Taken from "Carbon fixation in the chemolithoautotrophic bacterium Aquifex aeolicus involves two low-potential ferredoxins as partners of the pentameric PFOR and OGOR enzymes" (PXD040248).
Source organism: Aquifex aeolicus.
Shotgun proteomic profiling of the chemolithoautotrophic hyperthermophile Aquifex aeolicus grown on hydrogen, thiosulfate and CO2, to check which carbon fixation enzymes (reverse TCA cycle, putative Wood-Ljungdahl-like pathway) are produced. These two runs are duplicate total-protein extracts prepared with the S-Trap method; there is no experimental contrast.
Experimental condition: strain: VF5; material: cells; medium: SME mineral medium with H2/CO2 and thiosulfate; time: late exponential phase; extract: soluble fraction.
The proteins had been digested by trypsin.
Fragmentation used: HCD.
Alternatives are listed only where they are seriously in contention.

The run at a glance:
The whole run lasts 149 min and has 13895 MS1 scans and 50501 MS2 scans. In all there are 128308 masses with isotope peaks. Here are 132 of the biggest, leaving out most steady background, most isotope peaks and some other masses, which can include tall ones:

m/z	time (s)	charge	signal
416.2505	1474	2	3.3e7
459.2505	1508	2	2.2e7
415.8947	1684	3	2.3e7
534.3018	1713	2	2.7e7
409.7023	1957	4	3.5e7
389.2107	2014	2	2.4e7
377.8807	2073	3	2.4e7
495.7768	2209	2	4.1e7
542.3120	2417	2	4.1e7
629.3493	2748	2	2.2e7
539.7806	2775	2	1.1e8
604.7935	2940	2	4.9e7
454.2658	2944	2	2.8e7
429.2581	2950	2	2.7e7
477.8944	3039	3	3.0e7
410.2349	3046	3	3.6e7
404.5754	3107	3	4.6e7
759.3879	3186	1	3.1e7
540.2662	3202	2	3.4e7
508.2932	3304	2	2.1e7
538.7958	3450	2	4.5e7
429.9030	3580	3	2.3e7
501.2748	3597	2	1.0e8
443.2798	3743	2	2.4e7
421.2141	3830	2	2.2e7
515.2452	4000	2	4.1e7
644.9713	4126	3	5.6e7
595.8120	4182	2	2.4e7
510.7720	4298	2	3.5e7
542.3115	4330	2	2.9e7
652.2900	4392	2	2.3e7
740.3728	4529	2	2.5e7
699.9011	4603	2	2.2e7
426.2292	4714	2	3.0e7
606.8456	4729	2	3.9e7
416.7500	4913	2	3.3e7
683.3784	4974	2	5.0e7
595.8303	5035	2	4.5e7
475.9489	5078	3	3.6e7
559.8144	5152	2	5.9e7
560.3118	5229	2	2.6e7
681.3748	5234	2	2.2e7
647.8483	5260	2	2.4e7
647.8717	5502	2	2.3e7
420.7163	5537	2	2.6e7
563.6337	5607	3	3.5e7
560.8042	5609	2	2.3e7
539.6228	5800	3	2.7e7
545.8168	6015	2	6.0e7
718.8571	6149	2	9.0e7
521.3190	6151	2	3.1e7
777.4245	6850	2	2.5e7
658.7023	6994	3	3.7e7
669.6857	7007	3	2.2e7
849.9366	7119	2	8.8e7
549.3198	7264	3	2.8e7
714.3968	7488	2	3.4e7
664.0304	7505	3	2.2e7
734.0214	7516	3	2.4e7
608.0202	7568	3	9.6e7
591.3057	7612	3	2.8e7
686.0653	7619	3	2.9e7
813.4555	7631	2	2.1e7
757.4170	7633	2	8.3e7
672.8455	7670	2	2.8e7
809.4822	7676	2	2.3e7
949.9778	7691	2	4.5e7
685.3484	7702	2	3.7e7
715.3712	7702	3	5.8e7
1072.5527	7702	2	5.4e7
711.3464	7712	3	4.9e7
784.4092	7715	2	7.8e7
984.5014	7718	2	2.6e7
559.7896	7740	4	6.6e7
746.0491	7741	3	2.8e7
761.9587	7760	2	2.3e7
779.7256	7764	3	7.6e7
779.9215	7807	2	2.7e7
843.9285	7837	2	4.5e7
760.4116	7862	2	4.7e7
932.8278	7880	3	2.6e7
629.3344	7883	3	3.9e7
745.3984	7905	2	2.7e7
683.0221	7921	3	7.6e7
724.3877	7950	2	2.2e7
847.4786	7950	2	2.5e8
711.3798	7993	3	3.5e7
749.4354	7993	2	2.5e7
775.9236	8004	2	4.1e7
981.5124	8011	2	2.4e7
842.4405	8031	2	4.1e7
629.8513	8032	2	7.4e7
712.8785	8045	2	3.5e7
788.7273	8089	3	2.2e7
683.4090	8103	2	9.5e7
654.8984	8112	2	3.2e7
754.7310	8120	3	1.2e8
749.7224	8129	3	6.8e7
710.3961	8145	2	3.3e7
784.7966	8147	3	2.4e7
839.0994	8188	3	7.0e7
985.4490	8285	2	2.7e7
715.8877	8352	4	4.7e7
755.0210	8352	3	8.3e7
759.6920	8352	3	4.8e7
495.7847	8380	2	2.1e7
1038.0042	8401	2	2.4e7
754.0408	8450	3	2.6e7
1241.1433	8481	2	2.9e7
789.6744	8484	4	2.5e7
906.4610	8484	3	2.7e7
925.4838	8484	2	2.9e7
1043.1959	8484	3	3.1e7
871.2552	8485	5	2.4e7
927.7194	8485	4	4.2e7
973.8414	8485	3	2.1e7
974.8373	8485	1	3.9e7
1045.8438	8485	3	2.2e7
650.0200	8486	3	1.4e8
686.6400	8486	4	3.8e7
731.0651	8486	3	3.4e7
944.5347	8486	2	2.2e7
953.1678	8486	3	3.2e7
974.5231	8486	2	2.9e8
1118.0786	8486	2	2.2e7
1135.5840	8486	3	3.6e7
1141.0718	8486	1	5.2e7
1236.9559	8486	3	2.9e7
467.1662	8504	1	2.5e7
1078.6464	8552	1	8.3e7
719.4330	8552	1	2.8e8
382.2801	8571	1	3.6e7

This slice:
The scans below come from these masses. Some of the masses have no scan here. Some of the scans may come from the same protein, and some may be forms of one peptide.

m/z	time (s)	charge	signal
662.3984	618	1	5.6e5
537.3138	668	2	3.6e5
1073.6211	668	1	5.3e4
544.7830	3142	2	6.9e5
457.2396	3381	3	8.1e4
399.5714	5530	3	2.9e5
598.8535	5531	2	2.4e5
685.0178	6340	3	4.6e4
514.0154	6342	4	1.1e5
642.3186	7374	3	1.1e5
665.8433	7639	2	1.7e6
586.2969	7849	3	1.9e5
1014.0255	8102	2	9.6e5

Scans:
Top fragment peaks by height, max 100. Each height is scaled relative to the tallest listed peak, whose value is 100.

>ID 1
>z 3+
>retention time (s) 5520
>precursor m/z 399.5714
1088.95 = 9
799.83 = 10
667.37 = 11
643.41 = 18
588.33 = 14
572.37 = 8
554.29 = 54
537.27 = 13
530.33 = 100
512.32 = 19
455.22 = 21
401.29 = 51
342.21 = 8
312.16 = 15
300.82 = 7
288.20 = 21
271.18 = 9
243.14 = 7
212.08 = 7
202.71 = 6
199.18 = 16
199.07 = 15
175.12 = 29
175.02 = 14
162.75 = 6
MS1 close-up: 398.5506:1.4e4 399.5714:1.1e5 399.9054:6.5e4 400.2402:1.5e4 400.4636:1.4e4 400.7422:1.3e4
Rank 1: KNPDVLELIR, probability 0.99
From: Argininosuccinate lyase (argH, O67383)
Annotated peaks:
m/z 175.12: y1
m/z 288.20: y2
m/z 401.29: y3
m/z 530.33: y4
m/z 643.41: y5
m/z 243.14: b2
m/z 455.22: b4
m/z 554.29: b5
m/z 667.37: b6
m/z 271.18: y2-NH3
m/z 512.32: y4-H2O
m/z 537.27: b5-NH3
m/z 312.16: PDV internal

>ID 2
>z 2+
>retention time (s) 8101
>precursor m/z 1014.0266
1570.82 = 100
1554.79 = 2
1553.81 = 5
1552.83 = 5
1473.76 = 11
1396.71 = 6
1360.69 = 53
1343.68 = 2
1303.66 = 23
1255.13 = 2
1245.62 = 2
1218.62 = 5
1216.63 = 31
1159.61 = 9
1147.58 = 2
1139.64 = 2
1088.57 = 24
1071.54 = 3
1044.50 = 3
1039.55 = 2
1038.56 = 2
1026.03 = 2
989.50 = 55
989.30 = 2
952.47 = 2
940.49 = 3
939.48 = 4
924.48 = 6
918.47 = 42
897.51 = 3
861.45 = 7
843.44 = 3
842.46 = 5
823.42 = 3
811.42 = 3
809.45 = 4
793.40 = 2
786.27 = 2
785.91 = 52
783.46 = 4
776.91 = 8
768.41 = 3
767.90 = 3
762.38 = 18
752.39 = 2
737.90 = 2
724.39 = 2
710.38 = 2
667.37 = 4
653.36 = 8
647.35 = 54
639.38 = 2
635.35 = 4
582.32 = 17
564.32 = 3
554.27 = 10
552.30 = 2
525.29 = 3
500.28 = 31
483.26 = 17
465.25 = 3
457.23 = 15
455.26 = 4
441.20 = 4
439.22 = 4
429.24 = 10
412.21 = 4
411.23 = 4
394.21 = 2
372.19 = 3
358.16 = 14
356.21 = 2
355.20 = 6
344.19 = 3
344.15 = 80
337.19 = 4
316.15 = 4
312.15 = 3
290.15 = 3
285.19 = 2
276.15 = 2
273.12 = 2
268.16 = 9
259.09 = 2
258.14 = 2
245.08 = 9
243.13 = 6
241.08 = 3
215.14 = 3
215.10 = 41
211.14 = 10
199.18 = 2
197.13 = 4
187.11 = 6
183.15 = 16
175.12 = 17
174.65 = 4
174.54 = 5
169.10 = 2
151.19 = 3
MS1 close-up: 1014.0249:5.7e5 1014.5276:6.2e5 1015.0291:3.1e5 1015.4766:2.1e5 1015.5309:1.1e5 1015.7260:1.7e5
Rank 1: VDELPLGSGAVAGVDFPLDR, probability 0.99
From: Argininosuccinate lyase (argH, O67383)
Annotated peaks:
m/z 175.12: y1
m/z 290.15: y2
m/z 500.28: y4
m/z 647.35: y5
m/z 762.38: y6
m/z 861.45: y7
m/z 918.47: y8
m/z 989.50: y9
m/z 1088.57: y10
m/z 1159.61: y11
m/z 1216.63: y12
m/z 1303.66: y13
m/z 1360.69: y14
m/z 1473.76: y15
m/z 1570.82: y16
m/z 785.91: y16²⁺
m/z 842.46: y17²⁺
m/z 215.10: b2
m/z 344.15: b3
m/z 457.23: b4
m/z 667.37: b6
m/z 724.39: b7
m/z 811.42: b8
m/z 939.48: b10
m/z 273.12: y2-NH3
m/z 483.26: y4-NH3
m/z 843.44: y7-H2O
m/z 1071.54: y10-NH3
m/z 776.91: y16-H2O²⁺
m/z 439.22: b4-H2O
m/z 793.40: b8-H2O
m/z 187.11: a2
m/z 316.15: a3
m/z 429.24: a4
m/z 183.15: LP-CO internal
m/z 211.14: LP internal
m/z 215.14: EL-CO internal
m/z 243.13: EL internal
m/z 245.08: DE internal
m/z 258.14: LGS internal
m/z 268.16: PLG internal
m/z 355.20: PLGS internal
m/z 358.16: DEL internal

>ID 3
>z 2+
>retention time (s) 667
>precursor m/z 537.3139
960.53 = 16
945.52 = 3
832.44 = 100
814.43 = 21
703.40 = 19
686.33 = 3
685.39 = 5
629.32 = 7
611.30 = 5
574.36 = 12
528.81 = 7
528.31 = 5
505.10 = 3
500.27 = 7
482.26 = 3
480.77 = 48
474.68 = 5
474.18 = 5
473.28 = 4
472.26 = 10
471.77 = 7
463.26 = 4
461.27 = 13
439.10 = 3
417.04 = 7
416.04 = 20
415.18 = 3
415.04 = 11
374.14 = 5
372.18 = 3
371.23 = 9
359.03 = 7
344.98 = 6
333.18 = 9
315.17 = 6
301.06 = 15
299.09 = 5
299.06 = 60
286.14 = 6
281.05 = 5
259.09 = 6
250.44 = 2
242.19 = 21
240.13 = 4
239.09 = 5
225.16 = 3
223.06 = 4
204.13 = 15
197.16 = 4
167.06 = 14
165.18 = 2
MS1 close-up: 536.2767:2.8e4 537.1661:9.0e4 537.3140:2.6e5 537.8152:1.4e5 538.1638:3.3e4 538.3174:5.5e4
Rank 1: IKEEIKEGK, probability 0.99
From: Argininosuccinate lyase (argH, O67383)
Annotated peaks:
m/z 204.13: y2
m/z 333.18: y3
m/z 461.27: y4
m/z 574.36: y5
m/z 703.40: y6
m/z 832.44: y7
m/z 960.53: y8
m/z 480.77: y8²⁺
m/z 242.19: b2
m/z 371.23: b3
m/z 500.27: b4
m/z 315.17: y3-H2O
m/z 685.39: y6-H2O
m/z 814.43: y7-H2O
m/z 471.77: y8-H2O²⁺
m/z 472.26: y8-NH3²⁺
m/z 225.16: b2-NH3
m/z 482.26: b4-H2O
m/z 528.31: parent-H2O²⁺
m/z 259.09: EE internal
m/z 372.18: EEI internal

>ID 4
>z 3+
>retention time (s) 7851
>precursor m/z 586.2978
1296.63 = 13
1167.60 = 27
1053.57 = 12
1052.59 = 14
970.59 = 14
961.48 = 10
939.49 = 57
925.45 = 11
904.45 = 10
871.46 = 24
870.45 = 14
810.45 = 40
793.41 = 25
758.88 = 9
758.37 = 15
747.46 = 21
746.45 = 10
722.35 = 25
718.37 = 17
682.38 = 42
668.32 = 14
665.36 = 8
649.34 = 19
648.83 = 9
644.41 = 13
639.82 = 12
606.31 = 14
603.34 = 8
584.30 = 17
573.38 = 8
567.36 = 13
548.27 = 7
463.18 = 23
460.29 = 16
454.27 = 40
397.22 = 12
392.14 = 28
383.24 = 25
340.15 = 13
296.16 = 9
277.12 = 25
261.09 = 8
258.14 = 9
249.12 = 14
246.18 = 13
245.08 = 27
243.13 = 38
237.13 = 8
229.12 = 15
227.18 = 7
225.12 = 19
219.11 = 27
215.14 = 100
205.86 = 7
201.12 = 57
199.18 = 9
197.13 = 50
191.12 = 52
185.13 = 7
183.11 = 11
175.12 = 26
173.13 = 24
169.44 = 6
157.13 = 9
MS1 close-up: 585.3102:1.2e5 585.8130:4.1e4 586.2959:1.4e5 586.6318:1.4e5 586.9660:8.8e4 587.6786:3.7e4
Rank 1: ELAFEDIEQDIAHVK, probability 0.99
From: Argininosuccinate lyase (argH, O67383)
Annotated peaks:
m/z 246.18: y2
m/z 383.24: y3
m/z 454.27: y4
m/z 567.36: y5
m/z 682.38: y6
m/z 810.45: y7
m/z 939.49: y8
m/z 1052.59: y9
m/z 1167.60: y10
m/z 584.30: y10²⁺
m/z 1296.63: y11
m/z 648.83: y11²⁺
m/z 722.35: y12²⁺
m/z 243.13: b2
m/z 665.36: y6-NH3
m/z 793.41: y7-NH3
m/z 397.22: y7-NH3²⁺
m/z 639.82: y11-H2O²⁺
m/z 225.12: b2-H2O
m/z 296.16: b3-H2O
m/z 215.14: a2
m/z 157.13: LA-CO internal
m/z 185.13: LA internal
m/z 191.12: AF-CO internal
m/z 201.12: DI-CO internal
m/z 219.11: AF internal
m/z 229.12: DI internal
m/z 237.13: HV internal
m/z 245.08: ED internal
m/z 249.12: FE-CO internal
m/z 277.12: FE internal
m/z 392.14: FED internal
m/z 463.18: AFED internal

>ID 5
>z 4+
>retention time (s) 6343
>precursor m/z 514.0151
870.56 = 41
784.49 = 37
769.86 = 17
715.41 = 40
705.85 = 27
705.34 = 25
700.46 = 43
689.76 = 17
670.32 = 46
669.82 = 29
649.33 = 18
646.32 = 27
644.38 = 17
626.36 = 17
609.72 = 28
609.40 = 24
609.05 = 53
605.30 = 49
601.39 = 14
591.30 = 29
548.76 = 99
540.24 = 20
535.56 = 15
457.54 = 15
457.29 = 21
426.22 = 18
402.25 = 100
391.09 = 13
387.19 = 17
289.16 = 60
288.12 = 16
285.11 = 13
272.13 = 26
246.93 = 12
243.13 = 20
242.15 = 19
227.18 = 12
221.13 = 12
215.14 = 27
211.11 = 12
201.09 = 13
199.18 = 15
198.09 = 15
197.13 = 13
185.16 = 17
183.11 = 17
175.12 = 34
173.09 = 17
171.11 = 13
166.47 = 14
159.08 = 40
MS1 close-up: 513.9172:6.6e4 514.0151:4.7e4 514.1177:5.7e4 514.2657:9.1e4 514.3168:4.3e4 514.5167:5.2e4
Rank 1: KELEDVHMNIEAELINR, probability 0.99
From: Argininosuccinate lyase (argH, O67383)
Annotated peaks:
m/z 175.12: y1
m/z 289.16: y2
m/z 402.25: y3
m/z 644.38: y5
m/z 715.41: y6
m/z 426.22: b7²⁺
m/z 548.76: b9²⁺
m/z 605.30: b10²⁺
m/z 669.82: b11²⁺
m/z 705.34: b12²⁺
m/z 769.86: b13²⁺
m/z 272.13: y2-NH3
m/z 626.36: y5-H2O
m/z 540.24: b9-NH3²⁺
m/z 173.09: EA-CO internal
m/z 199.18: LI-CO internal
m/z 201.09: EA internal
m/z 215.14: EL-CO internal
m/z 227.18: LI internal
m/z 243.13: EL internal
m/z 670.32: b11²⁺ iso1
m/z 705.85: b12²⁺ iso1

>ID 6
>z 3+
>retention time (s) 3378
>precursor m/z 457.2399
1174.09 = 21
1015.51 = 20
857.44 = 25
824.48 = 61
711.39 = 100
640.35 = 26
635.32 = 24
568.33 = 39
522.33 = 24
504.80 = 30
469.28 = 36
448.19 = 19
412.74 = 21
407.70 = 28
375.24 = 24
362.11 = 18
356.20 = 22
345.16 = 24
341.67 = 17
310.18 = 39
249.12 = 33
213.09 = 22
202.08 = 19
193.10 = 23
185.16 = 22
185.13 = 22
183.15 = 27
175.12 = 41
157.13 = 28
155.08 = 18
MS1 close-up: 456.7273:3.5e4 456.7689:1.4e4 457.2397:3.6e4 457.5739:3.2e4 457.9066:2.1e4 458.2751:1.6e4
Rank 1: SNC[+57.0215]ALIAQHLSR, probability 0.99
From: Argininosuccinate lyase (argH, O67383)
Annotated peaks:
m/z 175.12: y1
m/z 375.24: y3
m/z 640.35: y5
m/z 711.39: y6
m/z 356.20: y6²⁺
m/z 824.48: y7
m/z 412.74: y7²⁺
m/z 469.28: y8²⁺
m/z 504.80: y9²⁺
m/z 202.08: b2
m/z 362.11: b3
m/z 157.13: AL-CO internal
m/z 185.13: AL internal
m/z 345.16: C[+57.0215]AL internal

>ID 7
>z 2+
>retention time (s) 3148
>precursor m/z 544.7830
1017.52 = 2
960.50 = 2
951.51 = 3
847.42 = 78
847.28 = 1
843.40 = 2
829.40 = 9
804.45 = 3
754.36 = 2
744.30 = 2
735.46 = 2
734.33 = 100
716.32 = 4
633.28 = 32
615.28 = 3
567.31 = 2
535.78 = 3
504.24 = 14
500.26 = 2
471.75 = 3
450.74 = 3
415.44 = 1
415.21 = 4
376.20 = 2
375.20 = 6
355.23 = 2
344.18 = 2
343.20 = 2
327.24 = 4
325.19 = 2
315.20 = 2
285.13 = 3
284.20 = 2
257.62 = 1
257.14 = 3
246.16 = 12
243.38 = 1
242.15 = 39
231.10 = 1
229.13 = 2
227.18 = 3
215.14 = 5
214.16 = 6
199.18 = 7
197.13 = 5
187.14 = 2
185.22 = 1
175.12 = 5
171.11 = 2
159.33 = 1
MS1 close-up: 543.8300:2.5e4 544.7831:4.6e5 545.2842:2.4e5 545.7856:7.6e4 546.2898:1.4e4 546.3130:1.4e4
Rank 1: AGILTEEEAR, probability 0.98
From: Argininosuccinate lyase (argH, O67383)
Annotated peaks:
m/z 175.12: y1
m/z 246.16: y2
m/z 375.20: y3
m/z 504.24: y4
m/z 633.28: y5
m/z 734.33: y6
m/z 847.42: y7
m/z 960.50: y8
m/z 1017.52: y9
m/z 242.15: b3
m/z 355.23: b4
m/z 843.40: b8
m/z 229.13: y2-NH3
m/z 615.28: y5-H2O
m/z 716.32: y6-H2O
m/z 829.40: y7-H2O
m/z 415.21: y7-H2O²⁺
m/z 471.75: y8-H2O²⁺
m/z 500.26: y9-H2O²⁺
m/z 567.31: b6-H2O
m/z 214.16: a3
m/z 327.24: a4
m/z 535.78: parent-H2O²⁺
m/z 171.11: GI internal
m/z 187.14: LT-CO internal
m/z 197.13: LT-H2O internal
m/z 199.18: IL-CO internal
m/z 215.14: LT internal
m/z 227.18: IL internal
m/z 231.10: TE internal
m/z 284.20: GIL internal
m/z 344.18: LTE internal

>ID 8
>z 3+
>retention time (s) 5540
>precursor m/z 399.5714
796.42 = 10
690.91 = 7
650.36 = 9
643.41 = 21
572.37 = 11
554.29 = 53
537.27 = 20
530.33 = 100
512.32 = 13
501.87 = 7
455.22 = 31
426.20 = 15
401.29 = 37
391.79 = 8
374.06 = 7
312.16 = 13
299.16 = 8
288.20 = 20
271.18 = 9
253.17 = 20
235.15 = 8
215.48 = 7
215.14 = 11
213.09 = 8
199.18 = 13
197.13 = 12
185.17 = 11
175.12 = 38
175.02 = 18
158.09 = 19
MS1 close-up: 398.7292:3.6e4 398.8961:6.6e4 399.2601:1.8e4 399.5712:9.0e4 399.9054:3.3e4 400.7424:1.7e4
The same precursor as scan 1 and at about the same time. Shared peaks include that scan's b4, b5, y1, y2, y3, y4 and y5.
Rank 1: KNPDVLELIR, probability 0.99
From: Argininosuccinate lyase (argH, O67383)
Annotated peaks:
m/z 175.12: y1
m/z 288.20: y2
m/z 401.29: y3
m/z 530.33: y4
m/z 643.41: y5
m/z 455.22: b4
m/z 554.29: b5
m/z 796.42: b7
m/z 158.09: y1-NH3
m/z 271.18: y2-NH3
m/z 512.32: y4-H2O
m/z 537.27: b5-NH3
m/z 213.09: PD internal
m/z 312.16: PDV internal
m/z 426.20: NPDV internal

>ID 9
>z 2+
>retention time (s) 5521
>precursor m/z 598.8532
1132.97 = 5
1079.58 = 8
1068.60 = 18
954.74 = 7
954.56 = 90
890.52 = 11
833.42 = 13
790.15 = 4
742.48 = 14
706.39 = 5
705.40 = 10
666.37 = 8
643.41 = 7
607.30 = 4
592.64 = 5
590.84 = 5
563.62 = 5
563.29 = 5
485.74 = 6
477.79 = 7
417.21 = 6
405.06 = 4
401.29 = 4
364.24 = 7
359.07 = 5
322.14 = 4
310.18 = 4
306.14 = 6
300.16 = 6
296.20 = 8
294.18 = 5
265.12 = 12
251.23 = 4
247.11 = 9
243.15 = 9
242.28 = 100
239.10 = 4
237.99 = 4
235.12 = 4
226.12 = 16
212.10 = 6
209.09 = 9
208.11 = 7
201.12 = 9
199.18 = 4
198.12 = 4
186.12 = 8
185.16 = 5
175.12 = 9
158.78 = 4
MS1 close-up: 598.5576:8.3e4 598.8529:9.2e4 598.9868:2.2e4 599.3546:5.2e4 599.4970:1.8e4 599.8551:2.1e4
The same neutral mass as scan 1, in a different charge state and at about the same time. Recurring here: scan 1's b2, y1, y3 and y5.
Rank 1: KNPDVLELIR, probability 0.99
From: Argininosuccinate lyase (argH, O67383)
Annotated peaks:
m/z 175.12: y1
m/z 401.29: y3
m/z 643.41: y5
m/z 742.48: y6
m/z 954.56: y8
m/z 477.79: y8²⁺
m/z 1068.60: y9
m/z 243.15: b2
m/z 226.12: b2-NH3

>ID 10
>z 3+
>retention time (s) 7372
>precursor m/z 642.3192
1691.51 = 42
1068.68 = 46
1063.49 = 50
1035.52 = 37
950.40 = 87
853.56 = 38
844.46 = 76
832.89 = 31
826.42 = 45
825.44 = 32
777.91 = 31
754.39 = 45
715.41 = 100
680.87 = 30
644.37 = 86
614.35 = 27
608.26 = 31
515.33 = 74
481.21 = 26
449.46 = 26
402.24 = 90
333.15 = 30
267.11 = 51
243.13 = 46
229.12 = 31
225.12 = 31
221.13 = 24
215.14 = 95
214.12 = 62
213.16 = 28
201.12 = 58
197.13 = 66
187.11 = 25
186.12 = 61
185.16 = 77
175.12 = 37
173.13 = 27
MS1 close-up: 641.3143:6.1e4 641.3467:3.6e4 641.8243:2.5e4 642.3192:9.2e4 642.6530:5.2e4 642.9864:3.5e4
Relative to scan 5, this peptide measures about 128.10 Da lighter. Recurring here: that scan's y1, y3, y5 and y6.
Rank 1: ELEDVHMNIEAELINR, probability 0.90
From: Argininosuccinate lyase (argH, O67383)
Annotated peaks:
m/z 175.12: y1
m/z 402.24: y3
m/z 515.33: y4
m/z 644.37: y5
m/z 715.41: y6
m/z 844.46: y7
m/z 243.13: b2
m/z 832.89: y14-H2O²⁺
m/z 225.12: b2-H2O
m/z 950.40: b8-H2O
m/z 1063.49: b9-H2O
m/z 215.14: a2

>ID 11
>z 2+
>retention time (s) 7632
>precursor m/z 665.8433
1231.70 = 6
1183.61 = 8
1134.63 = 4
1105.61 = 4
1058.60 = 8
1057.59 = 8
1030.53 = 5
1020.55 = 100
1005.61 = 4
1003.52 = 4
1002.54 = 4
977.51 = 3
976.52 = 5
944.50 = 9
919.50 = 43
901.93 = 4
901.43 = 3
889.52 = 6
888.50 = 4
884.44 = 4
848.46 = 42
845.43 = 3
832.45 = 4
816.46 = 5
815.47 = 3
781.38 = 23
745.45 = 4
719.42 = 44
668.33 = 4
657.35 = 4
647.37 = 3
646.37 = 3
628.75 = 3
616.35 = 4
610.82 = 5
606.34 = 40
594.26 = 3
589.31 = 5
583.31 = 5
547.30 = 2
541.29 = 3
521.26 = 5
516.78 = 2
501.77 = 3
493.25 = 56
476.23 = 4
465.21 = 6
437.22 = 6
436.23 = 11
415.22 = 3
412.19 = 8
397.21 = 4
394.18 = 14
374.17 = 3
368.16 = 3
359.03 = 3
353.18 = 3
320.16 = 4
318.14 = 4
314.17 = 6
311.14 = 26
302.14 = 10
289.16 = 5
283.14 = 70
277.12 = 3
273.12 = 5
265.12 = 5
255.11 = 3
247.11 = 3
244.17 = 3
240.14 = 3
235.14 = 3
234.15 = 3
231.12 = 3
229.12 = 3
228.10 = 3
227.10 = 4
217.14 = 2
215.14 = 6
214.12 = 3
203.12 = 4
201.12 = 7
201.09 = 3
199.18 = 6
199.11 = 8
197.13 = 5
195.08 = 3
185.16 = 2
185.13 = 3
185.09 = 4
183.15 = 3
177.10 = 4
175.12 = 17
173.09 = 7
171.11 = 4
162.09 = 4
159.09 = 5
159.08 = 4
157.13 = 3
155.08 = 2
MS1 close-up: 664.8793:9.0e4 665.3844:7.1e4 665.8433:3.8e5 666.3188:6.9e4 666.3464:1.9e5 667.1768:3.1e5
Rank 1: FYTAELLGFNR, probability 0.99
From: Argininosuccinate lyase (argH, O67383)
Annotated peaks:
m/z 175.12: y1
m/z 289.16: y2
m/z 436.23: y3
m/z 493.25: y4
m/z 606.34: y5
m/z 719.42: y6
m/z 848.46: y7
m/z 919.50: y8
m/z 1020.55: y9
m/z 1183.61: y10
m/z 311.14: b2
m/z 412.19: b3
m/z 476.23: y4-NH3
m/z 589.31: y5-NH3
m/z 1002.54: y9-H2O
m/z 1003.52: y9-NH3
m/z 501.77: y9-H2O²⁺
m/z 583.31: y10-H2O²⁺
m/z 394.18: b3-H2O
m/z 465.21: b4-H2O
m/z 594.26: b5-H2O
m/z 283.14: a2
m/z 155.08: TA-H2O internal
m/z 171.11: LG internal
m/z 173.09: TA internal
m/z 201.09: AE internal
m/z 247.11: YT-H2O internal
m/z 265.12: YT internal
m/z 302.14: TAE internal
m/z 314.17: AEL internal
m/z 415.22: TAEL internal

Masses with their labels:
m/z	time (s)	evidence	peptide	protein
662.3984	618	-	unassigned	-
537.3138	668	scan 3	IKEEIKEGK	argH
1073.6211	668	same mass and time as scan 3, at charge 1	IKEEIKEGK	argH
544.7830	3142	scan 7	AGILTEEEAR	argH
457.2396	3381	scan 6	SNC[+57.0215]ALIAQHLSR	argH
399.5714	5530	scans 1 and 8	KNPDVLELIR	argH
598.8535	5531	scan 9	KNPDVLELIR	argH
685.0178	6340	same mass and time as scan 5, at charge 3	KELEDVHMNIEAELINR	argH
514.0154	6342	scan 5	KELEDVHMNIEAELINR	argH
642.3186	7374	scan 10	ELEDVHMNIEAELINR	argH
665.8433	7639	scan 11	FYTAELLGFNR	argH
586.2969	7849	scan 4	ELAFEDIEQDIAHVK	argH
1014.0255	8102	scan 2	VDELPLGSGAVAGVDFPLDR	argH

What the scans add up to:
- Scans 1, 2, 3, 4, 5, 6, 7, 8, 9, 10 and 11: 9 peptides of Argininosuccinate lyase (argH, O67383). These scans cover residues 29-43, 48-57, 66-74, 79-95, 190-220, 240-251 and 284-293 of its 457 residues.